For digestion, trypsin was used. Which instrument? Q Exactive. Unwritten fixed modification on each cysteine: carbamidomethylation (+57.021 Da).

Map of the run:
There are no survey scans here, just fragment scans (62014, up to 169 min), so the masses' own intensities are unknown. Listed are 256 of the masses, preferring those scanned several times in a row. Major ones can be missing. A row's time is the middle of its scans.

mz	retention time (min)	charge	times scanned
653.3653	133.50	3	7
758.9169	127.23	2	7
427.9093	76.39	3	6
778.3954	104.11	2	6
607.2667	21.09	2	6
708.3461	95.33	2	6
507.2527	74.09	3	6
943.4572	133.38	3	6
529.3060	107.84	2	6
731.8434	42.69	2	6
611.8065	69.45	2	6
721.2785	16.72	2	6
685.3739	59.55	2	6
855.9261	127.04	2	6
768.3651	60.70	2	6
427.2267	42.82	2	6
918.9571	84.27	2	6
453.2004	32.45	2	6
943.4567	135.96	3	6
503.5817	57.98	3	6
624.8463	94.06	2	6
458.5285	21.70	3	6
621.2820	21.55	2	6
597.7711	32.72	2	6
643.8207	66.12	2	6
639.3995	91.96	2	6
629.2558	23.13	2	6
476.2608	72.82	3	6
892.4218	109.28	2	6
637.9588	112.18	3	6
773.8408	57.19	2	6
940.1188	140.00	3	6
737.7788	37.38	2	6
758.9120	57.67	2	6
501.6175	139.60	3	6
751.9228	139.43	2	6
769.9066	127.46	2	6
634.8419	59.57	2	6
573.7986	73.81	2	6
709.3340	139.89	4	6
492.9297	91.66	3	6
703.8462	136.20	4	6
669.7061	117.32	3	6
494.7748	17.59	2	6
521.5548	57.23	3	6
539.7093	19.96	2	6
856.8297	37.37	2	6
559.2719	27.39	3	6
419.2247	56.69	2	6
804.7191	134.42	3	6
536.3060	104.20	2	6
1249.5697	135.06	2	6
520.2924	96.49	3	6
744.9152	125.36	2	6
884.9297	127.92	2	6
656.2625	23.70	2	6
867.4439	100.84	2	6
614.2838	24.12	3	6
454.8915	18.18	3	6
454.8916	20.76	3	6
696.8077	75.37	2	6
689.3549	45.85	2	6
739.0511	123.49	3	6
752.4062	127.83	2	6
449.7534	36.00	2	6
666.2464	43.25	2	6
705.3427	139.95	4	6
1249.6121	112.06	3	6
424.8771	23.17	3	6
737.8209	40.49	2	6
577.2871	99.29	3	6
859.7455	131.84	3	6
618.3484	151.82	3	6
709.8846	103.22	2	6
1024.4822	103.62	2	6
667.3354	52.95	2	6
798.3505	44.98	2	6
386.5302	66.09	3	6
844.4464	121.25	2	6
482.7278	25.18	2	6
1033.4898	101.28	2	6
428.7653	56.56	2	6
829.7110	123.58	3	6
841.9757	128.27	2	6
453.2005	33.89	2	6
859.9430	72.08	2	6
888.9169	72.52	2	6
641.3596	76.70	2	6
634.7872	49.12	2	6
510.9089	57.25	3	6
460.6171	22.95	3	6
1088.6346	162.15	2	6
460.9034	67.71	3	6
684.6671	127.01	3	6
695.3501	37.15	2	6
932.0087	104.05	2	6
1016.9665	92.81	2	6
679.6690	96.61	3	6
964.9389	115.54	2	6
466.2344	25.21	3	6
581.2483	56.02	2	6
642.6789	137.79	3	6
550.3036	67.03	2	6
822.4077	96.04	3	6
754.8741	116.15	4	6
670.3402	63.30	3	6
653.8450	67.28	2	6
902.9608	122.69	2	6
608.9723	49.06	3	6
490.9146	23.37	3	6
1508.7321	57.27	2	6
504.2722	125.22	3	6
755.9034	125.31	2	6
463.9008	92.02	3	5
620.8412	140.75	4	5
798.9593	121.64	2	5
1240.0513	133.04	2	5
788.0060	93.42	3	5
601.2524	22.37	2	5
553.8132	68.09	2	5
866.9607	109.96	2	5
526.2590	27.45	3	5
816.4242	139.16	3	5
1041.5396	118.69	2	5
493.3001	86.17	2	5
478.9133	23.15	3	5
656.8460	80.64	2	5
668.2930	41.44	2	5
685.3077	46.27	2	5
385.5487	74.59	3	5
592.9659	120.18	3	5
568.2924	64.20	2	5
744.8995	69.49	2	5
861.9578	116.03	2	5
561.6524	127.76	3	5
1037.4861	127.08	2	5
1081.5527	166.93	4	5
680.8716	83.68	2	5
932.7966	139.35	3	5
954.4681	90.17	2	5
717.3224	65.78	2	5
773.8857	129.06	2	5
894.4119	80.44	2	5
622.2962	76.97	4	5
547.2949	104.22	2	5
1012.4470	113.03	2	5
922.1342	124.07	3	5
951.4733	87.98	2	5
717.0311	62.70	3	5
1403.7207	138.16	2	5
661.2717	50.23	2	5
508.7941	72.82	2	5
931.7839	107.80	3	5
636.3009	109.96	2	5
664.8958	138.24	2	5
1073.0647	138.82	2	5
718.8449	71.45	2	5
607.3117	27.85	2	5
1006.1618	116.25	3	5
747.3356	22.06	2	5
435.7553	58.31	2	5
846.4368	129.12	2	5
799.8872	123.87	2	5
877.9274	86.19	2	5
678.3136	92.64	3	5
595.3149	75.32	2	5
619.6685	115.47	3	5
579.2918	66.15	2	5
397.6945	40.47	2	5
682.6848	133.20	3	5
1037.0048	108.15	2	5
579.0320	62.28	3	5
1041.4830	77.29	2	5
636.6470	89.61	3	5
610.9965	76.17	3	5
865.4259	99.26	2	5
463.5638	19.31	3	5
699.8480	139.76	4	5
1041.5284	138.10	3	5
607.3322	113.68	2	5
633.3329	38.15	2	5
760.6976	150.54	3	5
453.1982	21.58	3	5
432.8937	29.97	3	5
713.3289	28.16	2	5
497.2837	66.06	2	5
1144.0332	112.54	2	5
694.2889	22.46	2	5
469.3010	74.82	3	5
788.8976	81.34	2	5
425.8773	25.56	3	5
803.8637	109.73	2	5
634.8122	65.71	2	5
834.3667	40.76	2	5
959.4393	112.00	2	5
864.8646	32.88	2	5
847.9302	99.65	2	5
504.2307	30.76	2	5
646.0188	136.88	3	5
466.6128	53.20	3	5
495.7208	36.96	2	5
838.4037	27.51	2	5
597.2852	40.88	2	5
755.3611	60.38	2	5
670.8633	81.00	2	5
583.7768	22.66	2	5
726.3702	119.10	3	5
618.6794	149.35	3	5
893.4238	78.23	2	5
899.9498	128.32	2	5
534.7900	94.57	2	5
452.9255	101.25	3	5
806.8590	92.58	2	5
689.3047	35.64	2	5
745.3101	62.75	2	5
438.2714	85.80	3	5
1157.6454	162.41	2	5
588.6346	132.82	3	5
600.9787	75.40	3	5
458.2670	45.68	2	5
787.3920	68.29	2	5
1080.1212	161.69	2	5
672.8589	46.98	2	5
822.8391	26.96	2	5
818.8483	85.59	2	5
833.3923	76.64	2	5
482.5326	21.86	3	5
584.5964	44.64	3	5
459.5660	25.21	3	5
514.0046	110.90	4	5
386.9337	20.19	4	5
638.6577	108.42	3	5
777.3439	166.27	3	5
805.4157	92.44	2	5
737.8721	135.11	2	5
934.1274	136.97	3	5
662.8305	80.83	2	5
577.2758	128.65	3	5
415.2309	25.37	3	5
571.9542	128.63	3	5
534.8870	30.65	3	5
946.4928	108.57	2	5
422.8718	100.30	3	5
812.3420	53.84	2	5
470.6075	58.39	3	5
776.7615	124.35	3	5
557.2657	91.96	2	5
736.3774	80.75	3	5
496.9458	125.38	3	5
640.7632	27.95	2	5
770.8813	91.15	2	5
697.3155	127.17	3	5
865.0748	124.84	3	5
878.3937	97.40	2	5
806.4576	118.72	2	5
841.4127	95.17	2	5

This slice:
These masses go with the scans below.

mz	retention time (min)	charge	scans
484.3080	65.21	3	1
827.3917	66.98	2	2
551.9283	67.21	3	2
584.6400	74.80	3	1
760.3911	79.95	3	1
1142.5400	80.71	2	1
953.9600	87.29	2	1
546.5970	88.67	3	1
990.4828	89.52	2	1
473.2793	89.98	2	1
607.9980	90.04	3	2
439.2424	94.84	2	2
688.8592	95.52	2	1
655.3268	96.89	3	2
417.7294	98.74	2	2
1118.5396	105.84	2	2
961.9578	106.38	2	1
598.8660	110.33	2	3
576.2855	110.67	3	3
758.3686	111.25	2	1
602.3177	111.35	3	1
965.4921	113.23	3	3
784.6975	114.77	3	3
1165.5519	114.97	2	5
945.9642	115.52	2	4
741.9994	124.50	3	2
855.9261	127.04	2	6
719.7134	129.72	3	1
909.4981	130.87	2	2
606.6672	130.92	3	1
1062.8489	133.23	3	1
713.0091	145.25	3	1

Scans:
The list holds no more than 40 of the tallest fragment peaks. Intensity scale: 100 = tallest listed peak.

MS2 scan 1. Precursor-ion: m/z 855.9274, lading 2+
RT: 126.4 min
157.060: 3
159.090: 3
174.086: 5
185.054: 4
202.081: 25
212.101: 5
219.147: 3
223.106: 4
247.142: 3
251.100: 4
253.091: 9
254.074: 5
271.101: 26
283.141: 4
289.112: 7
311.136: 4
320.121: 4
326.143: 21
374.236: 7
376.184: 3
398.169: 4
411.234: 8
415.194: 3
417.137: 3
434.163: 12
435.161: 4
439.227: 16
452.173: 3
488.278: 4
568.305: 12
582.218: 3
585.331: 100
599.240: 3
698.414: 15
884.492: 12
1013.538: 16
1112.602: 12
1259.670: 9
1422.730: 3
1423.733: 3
Ranking:
#1 NSSYFVEWIPNNIK [confident]
Annotated peaks: [(374.236, "y3"), (488.278, "y4"), (585.331, "y5"), (698.414, "y6"), (884.492, "y7"), (1013.538, "y8"), (1112.602, "y9"), (1259.670, "y10"), (1422.730, "y11"), (202.081, "b2"), (289.112, "b3"), (452.173, "b4"), (599.240, "b5"), (568.305, "y5-17"), (185.054, "b2-17"), (271.101, "b3-18"), (434.163, "b4-18"), (582.218, "b5-17"), (174.086, "a2"), (212.101, "int(PN)"), (219.147, "int(FV-28)"), (223.106, "int(SY-28)"), (247.142, "int(FV)"), (251.100, "int(SY)"), (283.141, "int(YF-28)"), (311.136, "int(YF)"), (326.143, "int(PNN)"), (376.184, "int(FVE)"), (398.169, "int(SYF)"), (415.194, "int(VEW)"), (439.227, "int(IPNN)"), (159.090, "Imm-W"), (1423.733, "y11 iso1")]

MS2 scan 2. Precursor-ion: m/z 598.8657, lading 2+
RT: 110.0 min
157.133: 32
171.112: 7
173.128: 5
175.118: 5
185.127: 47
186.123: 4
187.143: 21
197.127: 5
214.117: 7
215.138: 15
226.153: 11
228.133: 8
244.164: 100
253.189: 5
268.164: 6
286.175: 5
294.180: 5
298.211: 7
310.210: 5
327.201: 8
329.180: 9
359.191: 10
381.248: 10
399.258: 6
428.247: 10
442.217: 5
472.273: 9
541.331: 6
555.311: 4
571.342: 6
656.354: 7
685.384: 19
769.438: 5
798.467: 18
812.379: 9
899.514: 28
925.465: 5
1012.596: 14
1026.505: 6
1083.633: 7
Ranking:
#1 LALTLNVIDPK [confident]
Annotated peaks: [(244.164, "y2"), (359.191, "y3"), (472.273, "y4"), (571.342, "y5"), (286.175, "y5(2+)"), (685.384, "y6"), (798.467, "y7"), (899.514, "y8"), (1012.596, "y9"), (1083.633, "y10"), (185.127, "b2"), (298.211, "b3"), (399.258, "b4"), (226.153, "y2-18"), (381.248, "b4-18"), (157.133, "a2"), (186.123, "int(NV-28)"), (187.143, "int(LT-28)"), (197.127, "int(LT-18)"), (214.117, "int(NV)"), (215.138, "int(LT)"), (228.133, "int(LN)"), (327.201, "int(LNV)"), (329.180, "int(TLN)"), (428.247, "int(TLNV)")]

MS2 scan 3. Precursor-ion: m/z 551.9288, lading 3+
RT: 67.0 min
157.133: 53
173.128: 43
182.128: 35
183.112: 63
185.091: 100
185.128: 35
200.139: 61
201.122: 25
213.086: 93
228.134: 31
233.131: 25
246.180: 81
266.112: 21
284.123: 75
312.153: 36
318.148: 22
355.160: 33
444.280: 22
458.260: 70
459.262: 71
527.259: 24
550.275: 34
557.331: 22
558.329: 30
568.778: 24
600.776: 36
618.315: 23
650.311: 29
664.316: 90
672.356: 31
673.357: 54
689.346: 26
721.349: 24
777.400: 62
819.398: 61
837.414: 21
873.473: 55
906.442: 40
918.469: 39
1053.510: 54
Ranking:
#1 DPAAVM[Oxidation]FEINSCRK [confident]
Annotated peaks: [(550.275, "y4"), (664.316, "y5"), (777.400, "y6"), (906.442, "y7"), (1053.510, "y8"), (527.259, "y8(2+)"), (600.776, "y9(2+)"), (650.311, "y10(2+)"), (721.349, "y12(2+)"), (213.086, "b2"), (284.123, "b3"), (355.160, "b4"), (568.778, "y9-64(2+)"), (618.315, "y10-64(2+)"), (689.346, "y12-64(2+)"), (266.112, "b3-18"), (185.091, "a2"), (200.139, "int(IN-28)"), (228.134, "int(IN)"), (318.148, "int(AVM[Oxidation])")]

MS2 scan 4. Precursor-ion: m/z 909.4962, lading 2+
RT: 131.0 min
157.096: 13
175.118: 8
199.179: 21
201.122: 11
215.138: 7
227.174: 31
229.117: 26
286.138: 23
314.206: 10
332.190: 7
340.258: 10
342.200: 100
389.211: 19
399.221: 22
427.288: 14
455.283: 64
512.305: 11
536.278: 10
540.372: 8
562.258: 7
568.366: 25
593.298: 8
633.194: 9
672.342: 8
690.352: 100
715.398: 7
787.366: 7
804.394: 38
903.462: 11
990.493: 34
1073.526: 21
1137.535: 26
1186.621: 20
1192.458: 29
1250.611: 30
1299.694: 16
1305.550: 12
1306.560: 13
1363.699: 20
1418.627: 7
Ranking:
#1 IDIILLM[Oxidation]SVNPGFGGQK [confident]
Annotated peaks: [(332.190, "y3"), (389.211, "y4"), (536.278, "y5"), (593.298, "y6"), (690.352, "y7"), (804.394, "y8"), (903.462, "y9"), (990.493, "y10"), (1137.535, "y11"), (1250.611, "y12"), (1363.699, "y13"), (229.117, "b2"), (342.200, "b3"), (455.283, "b4"), (568.366, "b5"), (787.366, "y8-17"), (1073.526, "y11-64"), (1186.621, "y12-64"), (1299.694, "y13-64"), (201.122, "a2"), (314.206, "a3"), (427.288, "a4"), (540.372, "a5"), (199.179, "int(II-28)"), (227.174, "int(II)"), (340.258, "int(IIL)")]

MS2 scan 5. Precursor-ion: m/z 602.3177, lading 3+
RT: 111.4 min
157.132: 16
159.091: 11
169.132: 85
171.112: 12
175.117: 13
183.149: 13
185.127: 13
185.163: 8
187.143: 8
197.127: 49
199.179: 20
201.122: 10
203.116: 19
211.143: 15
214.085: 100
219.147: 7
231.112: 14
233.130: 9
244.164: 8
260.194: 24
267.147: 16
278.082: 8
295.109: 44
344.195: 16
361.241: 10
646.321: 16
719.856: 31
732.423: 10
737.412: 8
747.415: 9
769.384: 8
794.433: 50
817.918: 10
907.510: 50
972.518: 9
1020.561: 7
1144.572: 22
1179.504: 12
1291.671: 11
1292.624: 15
Ranking:
#1 GLPVFFGDACRPEVLK [fairly confident]
Annotated peaks: [(260.194, "y2"), (972.518, "y8"), (1144.572, "y10"), (646.321, "y11(2+)"), (719.856, "y12(2+)"), (769.384, "y13(2+)"), (817.918, "y14(2+)"), (171.112, "b2")]

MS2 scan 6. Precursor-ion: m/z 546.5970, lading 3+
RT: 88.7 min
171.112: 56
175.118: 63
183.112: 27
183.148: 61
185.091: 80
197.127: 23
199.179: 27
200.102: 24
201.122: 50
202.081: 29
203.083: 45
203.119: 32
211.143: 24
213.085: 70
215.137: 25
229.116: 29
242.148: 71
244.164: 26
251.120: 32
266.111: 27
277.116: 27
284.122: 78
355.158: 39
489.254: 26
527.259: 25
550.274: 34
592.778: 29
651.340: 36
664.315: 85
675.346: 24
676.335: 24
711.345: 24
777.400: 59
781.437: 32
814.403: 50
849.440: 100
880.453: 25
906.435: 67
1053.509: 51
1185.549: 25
Relative to scan 3, this peptide measures about 16.00 Da lighter. Shared peaks include scan 3's b3, b4, y4, y5, y6, y7, y8 and y8(2+). Moved by the same mass, divided by the ion's charge: scan 3's y9(2+) to 592.778.
Ranking:
#1 DPAAVMFEINSCRK [confident]
Annotated peaks: [(550.274, "y4"), (664.315, "y5"), (777.400, "y6"), (906.435, "y7"), (1053.509, "y8"), (527.259, "y8(2+)"), (592.778, "y9(2+)"), (213.085, "b2"), (284.122, "b3"), (355.158, "b4"), (266.111, "b3-18"), (185.091, "a2"), (242.148, "int(AAV)")]

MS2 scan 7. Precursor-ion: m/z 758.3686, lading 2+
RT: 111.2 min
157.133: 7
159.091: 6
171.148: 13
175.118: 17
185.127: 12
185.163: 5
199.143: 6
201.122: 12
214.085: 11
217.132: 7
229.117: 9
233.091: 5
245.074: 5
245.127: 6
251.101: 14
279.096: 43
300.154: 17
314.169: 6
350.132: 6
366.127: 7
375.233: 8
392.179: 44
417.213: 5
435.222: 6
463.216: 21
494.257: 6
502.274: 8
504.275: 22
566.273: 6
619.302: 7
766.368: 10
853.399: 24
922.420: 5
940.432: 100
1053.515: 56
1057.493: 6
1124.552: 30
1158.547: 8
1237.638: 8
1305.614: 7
Ranking: no reliable match

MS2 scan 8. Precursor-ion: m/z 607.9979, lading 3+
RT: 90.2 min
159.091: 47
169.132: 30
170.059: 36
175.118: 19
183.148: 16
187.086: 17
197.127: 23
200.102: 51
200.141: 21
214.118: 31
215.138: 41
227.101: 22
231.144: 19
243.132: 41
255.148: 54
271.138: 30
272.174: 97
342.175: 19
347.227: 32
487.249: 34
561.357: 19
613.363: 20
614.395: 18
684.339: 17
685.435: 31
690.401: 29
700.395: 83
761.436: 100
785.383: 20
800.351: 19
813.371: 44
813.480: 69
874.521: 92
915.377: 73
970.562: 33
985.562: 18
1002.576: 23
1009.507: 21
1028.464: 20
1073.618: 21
Ranking:
#1 GINRENEPVLSLRPID [fairly confident]
Annotated peaks: [(613.363, "y5"), (700.395, "y6"), (813.480, "y7"), (684.339, "b6"), (1009.507, "b9")]

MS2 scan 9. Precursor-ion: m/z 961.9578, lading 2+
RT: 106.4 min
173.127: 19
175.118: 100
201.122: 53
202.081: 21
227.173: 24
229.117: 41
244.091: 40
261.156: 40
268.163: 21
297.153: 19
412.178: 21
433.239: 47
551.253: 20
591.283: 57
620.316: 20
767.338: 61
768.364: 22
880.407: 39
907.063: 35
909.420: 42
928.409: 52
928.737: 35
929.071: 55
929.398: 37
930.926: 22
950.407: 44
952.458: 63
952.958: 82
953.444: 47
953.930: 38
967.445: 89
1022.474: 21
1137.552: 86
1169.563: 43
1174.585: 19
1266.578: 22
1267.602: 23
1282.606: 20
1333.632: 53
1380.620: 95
Ranking:
#1 VENSLNEGLSLSEAW[Dioxidation]SR [fairly confident]
Annotated peaks: [(175.118, "y1"), (551.253, "y4"), (767.338, "y6"), (880.407, "y7"), (967.445, "y8"), (1137.552, "y10"), (1266.578, "y11"), (1380.620, "y12"), (229.117, "b2"), (950.407, "y8-17"), (412.178, "b4-18"), (768.364, "b7-18"), (201.122, "a2"), (952.958, "parent-18(2+)"), (953.444, "parent-17(2+)"), (202.081, "int(NS)"), (244.091, "int(EN)")]

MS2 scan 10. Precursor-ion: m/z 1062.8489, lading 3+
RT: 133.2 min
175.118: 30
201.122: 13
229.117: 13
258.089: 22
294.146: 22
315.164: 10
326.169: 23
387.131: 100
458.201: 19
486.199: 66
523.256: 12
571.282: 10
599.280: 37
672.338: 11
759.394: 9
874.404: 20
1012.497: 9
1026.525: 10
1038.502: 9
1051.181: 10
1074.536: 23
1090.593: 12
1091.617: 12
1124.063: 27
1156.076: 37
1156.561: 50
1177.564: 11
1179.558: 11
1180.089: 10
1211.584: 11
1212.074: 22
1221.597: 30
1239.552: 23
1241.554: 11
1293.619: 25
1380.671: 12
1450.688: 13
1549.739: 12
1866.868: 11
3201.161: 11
Ranking:
#1 CPEVLFQPSFIGLESAGIHETTYNSIM[Oxidation]K via the M+2 peak [fairly confident]
Annotated peaks: [(294.146, "y2"), (1239.552, "y10"), (1866.868, "y17"), (1293.619, "y23(2+)"), (258.089, "b2"), (387.131, "b3"), (486.199, "b4"), (599.280, "b5"), (874.404, "b7"), (1038.502, "y9-64"), (1211.584, "y22-17(2+)"), (458.201, "a4"), (201.122, "int(SI)"), (229.117, "int(EV)"), (315.164, "int(NSI)"), (326.169, "int(PEV)")]

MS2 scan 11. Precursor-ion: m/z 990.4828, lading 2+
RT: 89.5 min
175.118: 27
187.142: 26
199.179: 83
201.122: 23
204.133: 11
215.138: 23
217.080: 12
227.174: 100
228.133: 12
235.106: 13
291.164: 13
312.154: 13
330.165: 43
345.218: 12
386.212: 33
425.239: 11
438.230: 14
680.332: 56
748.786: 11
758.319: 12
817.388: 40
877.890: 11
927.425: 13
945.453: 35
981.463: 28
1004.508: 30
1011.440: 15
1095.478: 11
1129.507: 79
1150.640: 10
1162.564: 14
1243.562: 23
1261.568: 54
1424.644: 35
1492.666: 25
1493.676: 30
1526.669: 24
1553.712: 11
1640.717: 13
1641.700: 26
Ranking:
#1 IIIDTYGGW[Oxidation]GAHGGGAFSGK [leaning]
Annotated peaks: [(204.133, "y2"), (291.164, "y3"), (438.230, "y4"), (680.332, "y8"), (817.388, "y9"), (945.453, "y11"), (1261.568, "y14"), (1424.644, "y15"), (1640.717, "y17"), (227.174, "b2"), (927.425, "y11-18"), (1129.507, "y12-18"), (1243.562, "y14-18"), (199.179, "a2"), (981.463, "parent-18(2+)"), (217.080, "int(DT)"), (235.106, "int(FS)"), (312.154, "int(IDT-18)"), (330.165, "int(IDT)")]

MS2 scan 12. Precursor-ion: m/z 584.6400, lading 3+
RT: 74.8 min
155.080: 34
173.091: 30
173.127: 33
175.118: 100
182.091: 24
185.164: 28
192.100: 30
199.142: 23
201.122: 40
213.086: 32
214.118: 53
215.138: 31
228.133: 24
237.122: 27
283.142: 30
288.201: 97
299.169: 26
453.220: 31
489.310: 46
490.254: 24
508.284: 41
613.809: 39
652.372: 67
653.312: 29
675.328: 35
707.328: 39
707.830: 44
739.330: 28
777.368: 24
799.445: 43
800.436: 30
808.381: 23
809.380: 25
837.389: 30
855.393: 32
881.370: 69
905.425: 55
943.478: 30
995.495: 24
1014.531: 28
Ranking:
#1 QAVINPDNTFYSVKR [confident]
Annotated peaks: [(175.118, "y1"), (489.310, "y4"), (652.372, "y5"), (799.445, "y6"), (1014.531, "y8"), (613.809, "y10(2+)"), (299.169, "b3"), (182.091, "b2-18"), (508.284, "b5-18")]

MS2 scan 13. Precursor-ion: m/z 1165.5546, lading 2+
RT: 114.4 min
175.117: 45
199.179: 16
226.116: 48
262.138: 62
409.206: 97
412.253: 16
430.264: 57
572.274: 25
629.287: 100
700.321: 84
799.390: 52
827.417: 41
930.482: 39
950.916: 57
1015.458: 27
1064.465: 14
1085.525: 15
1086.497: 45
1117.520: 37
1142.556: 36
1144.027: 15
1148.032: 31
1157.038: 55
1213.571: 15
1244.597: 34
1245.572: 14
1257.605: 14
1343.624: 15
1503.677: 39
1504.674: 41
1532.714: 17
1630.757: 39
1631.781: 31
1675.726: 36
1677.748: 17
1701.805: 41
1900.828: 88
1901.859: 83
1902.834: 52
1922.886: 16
Ranking:
#1 KLSTPQGDCSGLASEVAGYFDK [confident]
Annotated peaks: [(262.138, "y2"), (409.206, "y3"), (572.274, "y4"), (629.287, "y5"), (700.321, "y6"), (799.390, "y7"), (1015.458, "y9"), (1086.497, "y10"), (1343.624, "y13"), (1503.677, "y14"), (1675.726, "y16"), (1900.828, "y18"), (950.916, "y18(2+)"), (430.264, "b4"), (827.417, "b8"), (1244.597, "b12"), (1630.757, "b16"), (1701.805, "b17"), (412.253, "b4-18"), (1157.038, "parent-17(2+)"), (226.116, "int(PQ)"), (1504.674, "y14 iso1")]

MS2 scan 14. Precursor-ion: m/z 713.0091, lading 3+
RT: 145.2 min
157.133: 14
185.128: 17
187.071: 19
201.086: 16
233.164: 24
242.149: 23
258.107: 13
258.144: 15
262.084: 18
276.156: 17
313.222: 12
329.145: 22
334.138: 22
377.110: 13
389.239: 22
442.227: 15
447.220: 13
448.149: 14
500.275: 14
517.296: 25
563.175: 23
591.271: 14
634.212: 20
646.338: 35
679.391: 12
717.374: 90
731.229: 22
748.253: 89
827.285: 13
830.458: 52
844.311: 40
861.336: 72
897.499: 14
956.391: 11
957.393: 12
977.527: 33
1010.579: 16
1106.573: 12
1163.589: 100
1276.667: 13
Ranking:
#1 NM[Oxidation]DADANLIGEFIAEQLEK [confident]
Annotated peaks: [(276.156, "y2"), (389.239, "y3"), (517.296, "y4"), (646.338, "y5"), (717.374, "y6"), (830.458, "y7"), (977.527, "y8"), (1106.573, "y9"), (1163.589, "y10"), (1276.667, "y11"), (262.084, "b2"), (377.110, "b3"), (448.149, "b4"), (563.175, "b5"), (634.212, "b6"), (748.253, "b7"), (861.336, "b8"), (258.144, "y2-18"), (500.275, "y4-17"), (731.229, "b7-17"), (844.311, "b8-17"), (957.393, "b9-17"), (157.133, "int(IA-28)"), (185.128, "int(IA)"), (187.071, "int(DA)"), (201.086, "int(AE)"), (242.149, "int(QL)"), (258.107, "int(EQ)"), (329.145, "int(AEQ)"), (334.138, "int(GEF)"), (442.227, "int(IAEQ)"), (447.220, "int(IGEF)")]

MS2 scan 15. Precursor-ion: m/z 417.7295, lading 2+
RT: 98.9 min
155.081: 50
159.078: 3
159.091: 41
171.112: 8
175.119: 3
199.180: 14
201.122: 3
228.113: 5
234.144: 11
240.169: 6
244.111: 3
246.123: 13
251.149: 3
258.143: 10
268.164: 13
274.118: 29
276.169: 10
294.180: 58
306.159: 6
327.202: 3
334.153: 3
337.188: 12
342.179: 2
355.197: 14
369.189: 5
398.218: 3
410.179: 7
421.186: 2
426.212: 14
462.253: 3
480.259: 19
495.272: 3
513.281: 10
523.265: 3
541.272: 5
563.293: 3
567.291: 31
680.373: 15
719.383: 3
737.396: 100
Ranking:
#1 PGLSWFK [confident]
Annotated peaks: [(294.180, "y2"), (480.259, "y3"), (567.291, "y4"), (680.373, "y5"), (737.396, "y6"), (155.081, "b2"), (268.164, "b3"), (355.197, "b4"), (541.272, "b5"), (276.169, "y2-18"), (719.383, "y6-18"), (337.188, "b4-18"), (523.265, "b5-18"), (240.169, "a3"), (327.202, "a4"), (513.281, "a5"), (171.112, "int(GL)"), (201.122, "int(LS)"), (246.123, "int(SW-28)"), (258.143, "int(GLS)"), (274.118, "int(SW)"), (306.159, "int(WF-28)"), (334.153, "int(WF)"), (421.186, "int(SWF)"), (159.091, "Imm-W")]

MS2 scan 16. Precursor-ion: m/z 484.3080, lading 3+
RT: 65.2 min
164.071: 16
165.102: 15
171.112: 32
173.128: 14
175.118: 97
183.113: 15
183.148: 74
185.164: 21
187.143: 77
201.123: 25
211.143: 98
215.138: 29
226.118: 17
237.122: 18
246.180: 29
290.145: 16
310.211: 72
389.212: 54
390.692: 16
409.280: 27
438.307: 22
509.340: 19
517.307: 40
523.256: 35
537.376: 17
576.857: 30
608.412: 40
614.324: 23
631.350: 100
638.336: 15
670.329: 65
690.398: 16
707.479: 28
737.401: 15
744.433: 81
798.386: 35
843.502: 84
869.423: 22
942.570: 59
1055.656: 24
Ranking:
#1 GIKPLVVINKVDR [confident]
Annotated peaks: [(175.118, "y1"), (290.145, "y2"), (389.212, "y3"), (517.307, "y4"), (631.350, "y5"), (744.433, "y6"), (843.502, "y7"), (942.570, "y8"), (1055.656, "y9"), (576.857, "y10(2+)"), (171.112, "b2"), (509.340, "b5"), (608.412, "b6"), (707.479, "b7"), (614.324, "y5-17"), (183.148, "int(PL-28)"), (211.143, "int(PL)"), (310.211, "int(PLV)"), (409.280, "int(PLVV)"), (438.307, "int(KPLV)")]

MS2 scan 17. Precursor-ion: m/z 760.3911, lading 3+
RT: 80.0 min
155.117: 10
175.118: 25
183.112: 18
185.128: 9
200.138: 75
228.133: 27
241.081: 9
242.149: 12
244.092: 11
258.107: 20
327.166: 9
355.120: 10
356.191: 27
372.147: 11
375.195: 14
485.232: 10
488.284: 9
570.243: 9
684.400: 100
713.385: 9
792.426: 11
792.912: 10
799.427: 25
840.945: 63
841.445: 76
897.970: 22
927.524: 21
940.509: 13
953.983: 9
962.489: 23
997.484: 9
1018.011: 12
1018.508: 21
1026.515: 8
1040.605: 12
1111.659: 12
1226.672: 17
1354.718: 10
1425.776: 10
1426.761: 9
Ranking:
#1 NLQENPSAAQDALKDPVIAER [confident]
Annotated peaks: [(175.118, "y1"), (375.195, "y3"), (488.284, "y4"), (684.400, "y6"), (799.427, "y7"), (927.524, "y8"), (1040.605, "y9"), (1226.672, "y11"), (1354.718, "y12"), (1425.776, "y13"), (713.385, "y13(2+)"), (792.426, "y15(2+)"), (840.945, "y16(2+)"), (897.970, "y17(2+)"), (962.489, "y18(2+)"), (1026.515, "y19(2+)"), (228.133, "b2"), (356.191, "b3"), (485.232, "b4"), (953.983, "y18-17(2+)"), (1018.011, "y19-17(2+)"), (200.138, "a2"), (185.128, "int(AL)"), (242.149, "int(LQ)"), (244.092, "int(EN)"), (258.107, "int(QE)"), (327.166, "int(PSAA)"), (372.147, "int(QEN)"), (841.445, "y16(2+) iso1"), (1018.508, "y19-17(2+) iso1")]

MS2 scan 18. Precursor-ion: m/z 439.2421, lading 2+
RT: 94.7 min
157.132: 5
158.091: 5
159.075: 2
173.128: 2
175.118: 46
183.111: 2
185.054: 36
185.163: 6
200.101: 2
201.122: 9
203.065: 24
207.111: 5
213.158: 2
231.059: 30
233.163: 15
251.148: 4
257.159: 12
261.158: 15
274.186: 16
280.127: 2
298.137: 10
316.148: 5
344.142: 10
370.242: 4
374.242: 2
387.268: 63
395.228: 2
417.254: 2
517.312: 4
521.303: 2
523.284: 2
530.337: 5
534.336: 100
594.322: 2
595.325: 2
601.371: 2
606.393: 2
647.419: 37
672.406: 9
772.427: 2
Ranking:
#1 DDLFLVR [fairly confident]
Annotated peaks: [(175.118, "y1"), (274.186, "y2"), (387.268, "y3"), (534.336, "y4"), (647.419, "y5"), (231.059, "b2"), (344.142, "b3"), (158.091, "y1-17"), (257.159, "y2-17"), (370.242, "y3-17"), (517.312, "y4-17"), (203.065, "a2"), (316.148, "a3"), (185.163, "int(LV-28)"), (213.158, "int(LV)"), (233.163, "int(LF-28)"), (261.158, "int(LF)"), (374.242, "int(LFL)")]

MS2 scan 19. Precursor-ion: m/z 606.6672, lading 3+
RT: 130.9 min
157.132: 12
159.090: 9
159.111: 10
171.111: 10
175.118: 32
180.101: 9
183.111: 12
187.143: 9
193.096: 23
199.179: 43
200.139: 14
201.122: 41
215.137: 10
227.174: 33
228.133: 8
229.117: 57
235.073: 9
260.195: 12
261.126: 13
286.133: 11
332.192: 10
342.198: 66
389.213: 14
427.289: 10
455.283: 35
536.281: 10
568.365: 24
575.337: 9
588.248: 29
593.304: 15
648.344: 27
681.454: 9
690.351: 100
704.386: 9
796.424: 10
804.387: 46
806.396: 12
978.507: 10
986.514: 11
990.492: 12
Same neutral mass as scan 4, in a different charge state and at about the same time. Recurring here: scan 4's b5, y3, y4, y5, y6, y7, y8 and y10.
Ranking:
#1 IDIILLM[Oxidation]SVNPGFGGQK [confident]
Annotated peaks: [(332.192, "y3"), (389.213, "y4"), (536.281, "y5"), (593.304, "y6"), (690.351, "y7"), (804.387, "y8"), (990.492, "y10"), (229.117, "b2"), (342.198, "b3"), (455.283, "b4"), (568.365, "b5"), (681.454, "b6"), (201.122, "a2"), (427.289, "a4"), (199.179, "int(II-28)"), (227.174, "int(II)"), (235.073, "int(M[Oxidation]S)"), (261.126, "int(LM[Oxidation])")]

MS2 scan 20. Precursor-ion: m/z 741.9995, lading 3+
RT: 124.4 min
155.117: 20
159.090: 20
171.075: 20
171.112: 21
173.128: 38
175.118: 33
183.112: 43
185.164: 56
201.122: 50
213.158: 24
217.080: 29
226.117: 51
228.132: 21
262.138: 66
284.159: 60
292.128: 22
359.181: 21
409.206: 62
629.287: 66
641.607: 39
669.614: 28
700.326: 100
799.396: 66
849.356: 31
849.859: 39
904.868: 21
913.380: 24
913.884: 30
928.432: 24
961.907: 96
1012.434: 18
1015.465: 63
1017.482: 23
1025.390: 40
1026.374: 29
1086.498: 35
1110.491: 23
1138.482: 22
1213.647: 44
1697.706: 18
Compared with scan 13, the neutral mass is about 106.12 Da lighter. Recurring here: that scan's y2, y3, y5, y6, y7, y9 and y10. Moved by the same mass: that scan's b12 to 1138.482 (b11 here).
Ranking:
#1 LSTPQGDCSGLASEVAGYFDK + a sodium ion in place of a proton (+21.982 Da) (site open) [fairly confident]
Annotated peaks: [(262.138, "y2"), (409.206, "y3"), (629.287, "y5"), (700.326, "y6"), (799.396, "y7"), (928.432, "y8"), (1015.465, "y9"), (1086.498, "y10"), (1697.706, "y16"), (849.356, "y16(2+)"), (913.380, "y17(2+)"), (961.907, "y18(2+)"), (641.607, "y18(3+)"), (1012.434, "y19(2+)"), (201.122, "b2"), (1025.390, "b10"), (1138.482, "b11"), (904.868, "y17-17(2+)"), (183.112, "b2-18"), (284.159, "b3-18"), (173.128, "a2"), (171.112, "int(GL)"), (217.080, "int(SE)"), (226.117, "int(PQ)"), (228.132, "int(VAG)"), (292.128, "int(AGY)"), (849.859, "y16(2+) iso1"), (913.884, "y17(2+) iso1")]

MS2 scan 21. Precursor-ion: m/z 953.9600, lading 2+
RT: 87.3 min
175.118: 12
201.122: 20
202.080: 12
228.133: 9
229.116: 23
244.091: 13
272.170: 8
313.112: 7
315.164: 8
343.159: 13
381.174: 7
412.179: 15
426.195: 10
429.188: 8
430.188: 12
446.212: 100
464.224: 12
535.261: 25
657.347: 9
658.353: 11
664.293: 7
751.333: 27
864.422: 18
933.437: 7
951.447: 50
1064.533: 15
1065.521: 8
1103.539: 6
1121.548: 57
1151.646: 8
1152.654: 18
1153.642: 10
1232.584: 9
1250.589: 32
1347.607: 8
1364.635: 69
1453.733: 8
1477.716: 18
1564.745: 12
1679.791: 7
Relative to scan 9, the neutral mass is about 16.00 Da lighter. Shared peaks include scan 9's b2 and y1. Shifted by that mass: that scan's y4 to 535.261, y6 to 751.333, y7 to 864.422, y8 to 951.447, y10 to 1121.548.
Ranking:
#1 VENSLNEGLSLSEAW[Oxidation]SR [leaning]
Annotated peaks: [(175.118, "y1"), (464.224, "y3"), (535.261, "y4"), (664.293, "y5"), (751.333, "y6"), (864.422, "y7"), (951.447, "y8"), (1064.533, "y9"), (1121.548, "y10"), (1250.589, "y11"), (1364.635, "y12"), (1477.716, "y13"), (1564.745, "y14"), (229.116, "b2"), (343.159, "b3"), (430.188, "b4"), (446.212, "y3-18"), (933.437, "y8-18"), (1103.539, "y10-18"), (1232.584, "y11-18"), (1347.607, "y12-17"), (412.179, "b4-18"), (201.122, "a2"), (315.164, "a3"), (202.080, "int(NS)"), (228.133, "int(LN)"), (244.091, "int(EN)")]

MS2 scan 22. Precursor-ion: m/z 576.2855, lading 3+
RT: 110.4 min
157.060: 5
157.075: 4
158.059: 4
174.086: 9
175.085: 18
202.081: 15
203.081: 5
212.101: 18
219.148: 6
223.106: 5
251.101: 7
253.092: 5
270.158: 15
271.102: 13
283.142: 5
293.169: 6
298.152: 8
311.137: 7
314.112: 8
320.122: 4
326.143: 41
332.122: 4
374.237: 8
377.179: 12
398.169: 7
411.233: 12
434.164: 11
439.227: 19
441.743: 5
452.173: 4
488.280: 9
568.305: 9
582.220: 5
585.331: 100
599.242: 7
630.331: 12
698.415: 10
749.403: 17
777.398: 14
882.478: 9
Against scan 1, the neutral mass is about 15.99 Da heavier. The peaks in common include that scan's b2, b4, b5, y3, y4, y5 and y6.
Ranking:
#1 NSSYFVEW[Oxidation]IPNNIK [leaning]
Annotated peaks: [(374.237, "y3"), (488.280, "y4"), (585.331, "y5"), (293.169, "y5(2+)"), (698.415, "y6"), (202.081, "b2"), (452.173, "b4"), (599.242, "b5"), (568.305, "y5-17"), (271.102, "b3-18"), (434.164, "b4-18"), (582.220, "b5-17"), (174.086, "a2"), (212.101, "int(PN)"), (223.106, "int(SY-28)"), (251.101, "int(SY)"), (283.142, "int(YF-28)"), (311.137, "int(YF)"), (314.112, "int(EW[Oxidation]-18)"), (326.143, "int(PNN)"), (332.122, "int(EW[Oxidation])"), (398.169, "int(SYF)"), (439.227, "int(IPNN)")]

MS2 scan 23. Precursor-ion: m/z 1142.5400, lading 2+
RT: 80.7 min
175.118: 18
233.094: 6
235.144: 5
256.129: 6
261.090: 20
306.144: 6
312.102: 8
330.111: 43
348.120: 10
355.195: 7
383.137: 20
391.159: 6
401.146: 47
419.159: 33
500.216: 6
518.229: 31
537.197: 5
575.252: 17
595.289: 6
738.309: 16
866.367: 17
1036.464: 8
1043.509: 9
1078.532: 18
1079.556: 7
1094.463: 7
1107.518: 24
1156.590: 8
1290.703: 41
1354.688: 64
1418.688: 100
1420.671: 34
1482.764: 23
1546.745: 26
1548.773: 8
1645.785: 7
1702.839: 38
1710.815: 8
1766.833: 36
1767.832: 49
Ranking:
#1 M[Dioxidation]PSAVGYQPTLATEM[Oxidation]GGLQER [fairly confident]
Annotated peaks: [(175.118, "y1"), (1036.464, "y9"), (1107.518, "y10"), (1418.688, "y13"), (1546.745, "y14"), (1766.833, "y16"), (261.090, "b2"), (348.120, "b3"), (419.159, "b4"), (518.229, "b5"), (575.252, "b6"), (738.309, "b7"), (866.367, "b8"), (1043.509, "y10-64"), (1156.590, "y11-64"), (1354.688, "y13-64"), (1702.839, "y16-64"), (330.111, "b3-18"), (401.146, "b4-18"), (500.216, "b5-18"), (233.094, "a2"), (256.129, "int(PSA)"), (355.195, "int(PSAV)"), (1767.832, "y16 iso1")]

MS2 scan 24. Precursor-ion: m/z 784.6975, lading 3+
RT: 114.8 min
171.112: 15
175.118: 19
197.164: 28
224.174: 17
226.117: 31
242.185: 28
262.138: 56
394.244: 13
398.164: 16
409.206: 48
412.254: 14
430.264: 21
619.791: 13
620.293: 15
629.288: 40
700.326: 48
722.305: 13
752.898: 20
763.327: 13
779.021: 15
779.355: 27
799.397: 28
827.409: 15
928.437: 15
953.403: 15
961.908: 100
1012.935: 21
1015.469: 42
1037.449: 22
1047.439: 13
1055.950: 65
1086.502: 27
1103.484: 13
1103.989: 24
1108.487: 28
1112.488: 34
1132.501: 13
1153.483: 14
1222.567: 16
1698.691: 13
Compared with scan 13, the neutral mass is about 21.98 Da heavier. The peaks in common include that scan's b4, y2, y3, y5, y6, y7, y9 and y10. Moved by the same mass, divided by the ion's charge: scan 13's y18(2+) to 961.908.
Ranking:
#1 KLSTPQGDCSGLASEVAGYFDK and a sodium ion in place of a proton (+21.982 Da), position not fixed by the fragments [fairly confident]
Annotated peaks: [(262.138, "y2"), (409.206, "y3"), (629.288, "y5"), (700.326, "y6"), (799.397, "y7"), (928.437, "y8"), (1015.469, "y9"), (1086.502, "y10"), (961.908, "y18(2+)"), (1055.950, "y20(2+)"), (1112.488, "y21(2+)"), (242.185, "b2"), (430.264, "b4"), (1153.483, "b11"), (1103.484, "b21(2+)"), (620.293, "y12-17(2+)"), (953.403, "y18-17(2+)"), (1047.439, "y20-17(2+)"), (224.174, "b2-18"), (412.254, "b4-18"), (1037.449, "b20-17(2+)"), (779.021, "parent-17(3+)"), (171.112, "int(GL)"), (226.117, "int(PQ)"), (779.355, "parent-17(3+) iso1"), (1103.989, "b21(2+) iso1")]

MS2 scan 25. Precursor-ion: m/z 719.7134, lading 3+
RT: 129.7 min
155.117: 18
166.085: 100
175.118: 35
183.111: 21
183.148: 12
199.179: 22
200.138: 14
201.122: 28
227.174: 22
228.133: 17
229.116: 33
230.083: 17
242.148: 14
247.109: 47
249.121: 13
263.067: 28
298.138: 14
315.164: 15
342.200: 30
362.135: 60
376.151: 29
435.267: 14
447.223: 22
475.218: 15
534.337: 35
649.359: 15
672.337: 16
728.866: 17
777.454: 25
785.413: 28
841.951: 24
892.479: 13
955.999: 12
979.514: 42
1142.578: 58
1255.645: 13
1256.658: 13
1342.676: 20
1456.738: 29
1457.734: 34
Ranking:
#1 VM[Oxidation]DIIINSLYSDKDVFLR [confident]
Annotated peaks: [(175.118, "y1"), (435.267, "y3"), (534.337, "y4"), (649.359, "y5"), (777.454, "y6"), (892.479, "y7"), (979.514, "y8"), (1142.578, "y9"), (1255.645, "y10"), (1342.676, "y11"), (1456.738, "y12"), (728.866, "y12(2+)"), (785.413, "y13(2+)"), (841.951, "y14(2+)"), (955.999, "y16(2+)"), (247.109, "b2"), (362.135, "b3"), (475.218, "b4"), (183.111, "b2-64"), (298.138, "b3-64"), (447.223, "a4"), (199.179, "int(II-28)"), (200.138, "int(IN-28)"), (201.122, "int(SL)"), (227.174, "int(II)"), (228.133, "int(IN)"), (229.116, "int(DI)"), (263.067, "int(M[Oxidation]D)"), (315.164, "int(INS)"), (342.200, "int(DII)"), (376.151, "int(M[Oxidation]DI)"), (1256.658, "y10 iso1"), (1457.734, "y12 iso1")]

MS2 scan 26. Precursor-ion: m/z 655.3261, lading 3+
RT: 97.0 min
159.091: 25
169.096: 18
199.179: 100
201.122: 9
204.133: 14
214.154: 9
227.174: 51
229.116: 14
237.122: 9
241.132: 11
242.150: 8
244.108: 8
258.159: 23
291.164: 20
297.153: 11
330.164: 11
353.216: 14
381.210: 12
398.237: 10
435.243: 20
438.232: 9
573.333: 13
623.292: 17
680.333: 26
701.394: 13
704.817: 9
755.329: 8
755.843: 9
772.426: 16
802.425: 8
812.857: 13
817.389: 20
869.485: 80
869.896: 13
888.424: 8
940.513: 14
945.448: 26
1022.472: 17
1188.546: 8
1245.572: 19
Ranking:
#1 IIIDTYGGWGAHGGGAFSGK [confident]
Annotated peaks: [(204.133, "y2"), (291.164, "y3"), (438.232, "y4"), (680.333, "y8"), (817.389, "y9"), (888.424, "y10"), (945.448, "y11"), (1188.546, "y13"), (1245.572, "y14"), (623.292, "y14(2+)"), (704.817, "y15(2+)"), (812.857, "y17(2+)"), (227.174, "b2"), (199.179, "a2"), (201.122, "int(ID-28)"), (229.116, "int(ID)"), (244.108, "int(GW)"), (330.164, "int(IDT)"), (159.091, "Imm-W")]

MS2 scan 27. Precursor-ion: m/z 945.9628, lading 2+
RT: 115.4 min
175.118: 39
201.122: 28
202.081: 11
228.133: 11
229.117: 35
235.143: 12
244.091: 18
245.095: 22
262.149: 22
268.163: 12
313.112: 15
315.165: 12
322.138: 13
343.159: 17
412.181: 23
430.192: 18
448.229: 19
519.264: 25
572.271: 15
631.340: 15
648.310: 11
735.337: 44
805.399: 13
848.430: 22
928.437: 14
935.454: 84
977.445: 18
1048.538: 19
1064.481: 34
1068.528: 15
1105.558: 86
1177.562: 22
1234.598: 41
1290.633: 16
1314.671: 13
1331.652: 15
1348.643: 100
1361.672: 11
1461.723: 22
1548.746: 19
Relative to scan 9, this peptide measures about 31.99 Da lighter. The peaks in common include scan 9's b2 and y1. Shifted by that mass: that scan's y4 to 519.264, y6 to 735.337, y7 to 848.430, y8 to 935.454, y10 to 1105.558.
Ranking:
#1 VENSLNEGLSLSEAWSR [confident]
Annotated peaks: [(175.118, "y1"), (262.149, "y2"), (448.229, "y3"), (519.264, "y4"), (648.310, "y5"), (735.337, "y6"), (848.430, "y7"), (935.454, "y8"), (1048.538, "y9"), (1105.558, "y10"), (1234.598, "y11"), (1348.643, "y12"), (1461.723, "y13"), (1548.746, "y14"), (229.117, "b2"), (343.159, "b3"), (430.192, "b4"), (412.181, "b4-18"), (201.122, "a2"), (315.165, "a3"), (202.081, "int(NS)"), (228.133, "int(LN)"), (244.091, "int(EN)")]

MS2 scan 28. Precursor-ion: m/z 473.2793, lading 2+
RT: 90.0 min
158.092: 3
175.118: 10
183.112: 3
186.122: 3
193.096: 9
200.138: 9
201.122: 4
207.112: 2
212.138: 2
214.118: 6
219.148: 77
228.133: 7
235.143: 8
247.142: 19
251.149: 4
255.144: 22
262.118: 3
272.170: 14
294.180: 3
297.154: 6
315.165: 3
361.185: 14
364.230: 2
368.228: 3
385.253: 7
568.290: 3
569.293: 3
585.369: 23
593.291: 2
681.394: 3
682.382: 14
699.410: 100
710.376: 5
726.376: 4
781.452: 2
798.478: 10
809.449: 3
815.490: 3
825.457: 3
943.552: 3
Ranking:
#1 FVNLSLPR [confident]
Annotated peaks: [(175.118, "y1"), (272.170, "y2"), (385.253, "y3"), (585.369, "y5"), (699.410, "y6"), (798.478, "y7"), (247.142, "b2"), (361.185, "b3"), (158.092, "y1-17"), (255.144, "y2-17"), (368.228, "y3-17"), (228.133, "y4-17(2+)"), (681.394, "y6-18"), (682.382, "y6-17"), (781.452, "y7-17"), (219.148, "a2"), (183.112, "int(LS-18)"), (186.122, "int(VN-28)"), (201.122, "int(LS)"), (214.118, "int(VN)"), (297.154, "int(NLS-18)"), (315.165, "int(NLS)")]

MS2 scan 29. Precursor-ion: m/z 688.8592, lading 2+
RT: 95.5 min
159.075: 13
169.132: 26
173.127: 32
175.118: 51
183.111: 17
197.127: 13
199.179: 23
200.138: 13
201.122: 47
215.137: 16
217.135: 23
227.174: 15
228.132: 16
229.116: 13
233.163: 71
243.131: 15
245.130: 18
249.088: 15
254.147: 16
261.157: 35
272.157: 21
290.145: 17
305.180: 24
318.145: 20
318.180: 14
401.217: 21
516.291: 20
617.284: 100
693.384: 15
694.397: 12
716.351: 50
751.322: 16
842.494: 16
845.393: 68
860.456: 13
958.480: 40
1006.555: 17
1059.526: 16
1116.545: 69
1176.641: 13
Ranking:
#1 LFGTLEVPTEDR [confident]
Annotated peaks: [(175.118, "y1"), (290.145, "y2"), (617.284, "y5"), (716.351, "y6"), (845.393, "y7"), (958.480, "y8"), (1059.526, "y9"), (1116.545, "y10"), (261.157, "b2"), (318.180, "b3"), (401.217, "b4-18"), (233.163, "a2"), (159.075, "int(GT)"), (169.132, "int(VP-28)"), (197.127, "int(VP)"), (201.122, "int(EV-28)"), (215.137, "int(TL)"), (229.116, "int(EV)"), (243.131, "int(LE)"), (254.147, "int(GTL-18)"), (272.157, "int(GTL)")]

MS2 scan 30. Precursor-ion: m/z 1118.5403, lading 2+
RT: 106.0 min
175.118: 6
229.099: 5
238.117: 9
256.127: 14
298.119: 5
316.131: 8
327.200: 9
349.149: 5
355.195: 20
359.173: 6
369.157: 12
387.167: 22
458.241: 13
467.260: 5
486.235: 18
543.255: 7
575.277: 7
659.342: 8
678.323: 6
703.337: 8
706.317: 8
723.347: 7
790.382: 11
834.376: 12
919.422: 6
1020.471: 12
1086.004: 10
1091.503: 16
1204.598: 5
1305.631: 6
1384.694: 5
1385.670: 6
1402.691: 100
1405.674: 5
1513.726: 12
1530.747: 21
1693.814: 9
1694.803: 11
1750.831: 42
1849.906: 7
Ranking:
#1 MPSAVGYQPTLATEMGGLQER [confident]
Annotated peaks: [(175.118, "y1"), (659.342, "y6"), (790.382, "y7"), (919.422, "y8"), (1020.471, "y9"), (1091.503, "y10"), (1204.598, "y11"), (1305.631, "y12"), (1402.691, "y13"), (1530.747, "y14"), (1693.814, "y15"), (1750.831, "y16"), (1849.906, "y17"), (229.099, "b2"), (316.131, "b3"), (387.167, "b4"), (486.235, "b5"), (543.255, "b6"), (706.317, "b7"), (834.376, "b8"), (1385.670, "y13-17"), (1513.726, "y14-17"), (298.119, "b3-18"), (369.157, "b4-18"), (359.173, "a4"), (458.241, "a5"), (678.323, "a7"), (238.117, "int(PSA-18)"), (256.127, "int(PSA)"), (349.149, "int(GYQ)"), (355.195, "int(PSAV)"), (575.277, "int(PSAVGY)"), (1694.803, "y15 iso1")]

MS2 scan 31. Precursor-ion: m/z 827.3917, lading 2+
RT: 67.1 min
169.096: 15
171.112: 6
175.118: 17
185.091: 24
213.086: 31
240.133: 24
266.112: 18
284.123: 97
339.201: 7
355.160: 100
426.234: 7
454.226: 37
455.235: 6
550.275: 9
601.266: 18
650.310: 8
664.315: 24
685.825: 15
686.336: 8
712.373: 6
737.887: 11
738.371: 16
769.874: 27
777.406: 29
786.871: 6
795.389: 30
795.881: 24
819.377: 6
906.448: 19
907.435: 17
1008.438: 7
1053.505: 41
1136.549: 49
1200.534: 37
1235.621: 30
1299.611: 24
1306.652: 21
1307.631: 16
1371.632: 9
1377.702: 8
Same neutral mass as scan 3, at another charge and at about the same time. Shared peaks include that scan's b3, b4, y4, y5, y6, y7, y8 and y10(2+).
Ranking:
#1 DPAAVM[Oxidation]FEINSCRK [confident]
Annotated peaks: [(550.275, "y4"), (664.315, "y5"), (777.406, "y6"), (906.448, "y7"), (1053.505, "y8"), (1200.534, "y9"), (1299.611, "y10"), (650.310, "y10(2+)"), (685.825, "y11(2+)"), (769.874, "y13(2+)"), (213.086, "b2"), (284.123, "b3"), (355.160, "b4"), (454.226, "b5"), (601.266, "b6"), (1136.549, "y9-64"), (1235.621, "y10-64"), (1306.652, "y11-64"), (266.112, "b3-18"), (185.091, "a2"), (426.234, "a5"), (795.389, "parent-64(2+)"), (169.096, "int(PA)"), (171.112, "int(AV)"), (240.133, "int(PAA)"), (339.201, "int(PAAV)")]

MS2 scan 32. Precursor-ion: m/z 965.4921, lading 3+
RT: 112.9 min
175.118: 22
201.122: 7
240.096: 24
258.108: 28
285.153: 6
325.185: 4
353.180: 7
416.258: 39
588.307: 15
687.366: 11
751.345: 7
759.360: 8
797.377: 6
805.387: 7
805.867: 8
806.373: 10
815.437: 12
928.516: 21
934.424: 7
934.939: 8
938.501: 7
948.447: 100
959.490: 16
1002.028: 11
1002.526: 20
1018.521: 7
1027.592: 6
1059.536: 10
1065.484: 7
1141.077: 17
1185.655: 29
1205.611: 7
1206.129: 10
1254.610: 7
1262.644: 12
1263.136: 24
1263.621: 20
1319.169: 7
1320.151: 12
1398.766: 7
Ranking:
#1 EQIDKYDQGVQVANVGTVLQVGDGIAR with a sodium ion in place of a proton (+21.982 Da) (unlocalised) [fairly confident]
Annotated peaks: [(175.118, "y1"), (416.258, "y4"), (588.307, "y6"), (687.366, "y7"), (815.437, "y8"), (928.516, "y9"), (1027.592, "y10"), (1185.655, "y12"), (1398.766, "y14"), (1059.536, "y21(2+)"), (1141.077, "y22(2+)"), (1262.644, "y24(2+)"), (1319.169, "y25(2+)"), (258.108, "b2"), (805.867, "b14(2+)"), (240.096, "b2-18"), (353.180, "b3-18"), (759.360, "b6-18"), (959.490, "parent-18(3+)"), (201.122, "int(TV)"), (285.153, "int(QGV)"), (806.373, "b14(2+) iso1"), (1263.136, "y24(2+) iso1")]

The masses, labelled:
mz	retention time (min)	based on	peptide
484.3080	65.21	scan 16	GIKPLVVINKVDR
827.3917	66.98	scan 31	DPAAVM[Oxidation]FEINSCRK
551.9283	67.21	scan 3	DPAAVM[Oxidation]FEINSCRK
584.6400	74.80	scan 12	QAVINPDNTFYSVKR
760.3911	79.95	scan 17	NLQENPSAAQDALKDPVIAER
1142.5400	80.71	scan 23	M[Dioxidation]PSAVGYQPTLATEM[Oxidation]GGLQER
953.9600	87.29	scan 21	VENSLNEGLSLSEAW[Oxidation]SR (uncertain)
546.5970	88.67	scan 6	DPAAVMFEINSCRK
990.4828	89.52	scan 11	IIIDTYGGW[Oxidation]GAHGGGAFSGK (uncertain)
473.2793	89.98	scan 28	FVNLSLPR
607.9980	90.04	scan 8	GINRENEPVLSLRPID
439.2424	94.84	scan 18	DDLFLVR
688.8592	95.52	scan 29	LFGTLEVPTEDR
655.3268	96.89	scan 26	IIIDTYGGWGAHGGGAFSGK
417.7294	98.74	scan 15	PGLSWFK
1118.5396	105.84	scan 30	MPSAVGYQPTLATEMGGLQER
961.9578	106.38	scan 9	VENSLNEGLSLSEAW[Dioxidation]SR
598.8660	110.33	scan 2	LALTLNVIDPK
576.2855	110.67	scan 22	NSSYFVEW[Oxidation]IPNNIK (uncertain)
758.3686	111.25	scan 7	no label
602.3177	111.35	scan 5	GLPVFFGDACRPEVLK
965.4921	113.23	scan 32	EQIDKYDQGVQVANVGTVLQVGDGIAR plus a sodium ion in place of a proton (+21.982 Da), site not determined
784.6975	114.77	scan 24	KLSTPQGDCSGLASEVAGYFDK with a sodium ion in place of a proton (+21.982 Da); the site is not settled
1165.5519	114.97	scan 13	KLSTPQGDCSGLASEVAGYFDK
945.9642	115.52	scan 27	VENSLNEGLSLSEAWSR
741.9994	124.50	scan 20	LSTPQGDCSGLASEVAGYFDK with a sodium ion in place of a proton (+21.982 Da) (unlocalised)
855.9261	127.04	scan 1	NSSYFVEWIPNNIK
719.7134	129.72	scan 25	VM[Oxidation]DIIINSLYSDKDVFLR
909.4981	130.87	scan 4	IDIILLM[Oxidation]SVNPGFGGQK
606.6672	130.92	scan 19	IDIILLM[Oxidation]SVNPGFGGQK
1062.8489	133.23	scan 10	CPEVLFQPSFIGLESAGIHETTYNSIM[Oxidation]K via the M+2 peak
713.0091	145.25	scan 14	NM[Oxidation]DADANLIGEFIAEQLEK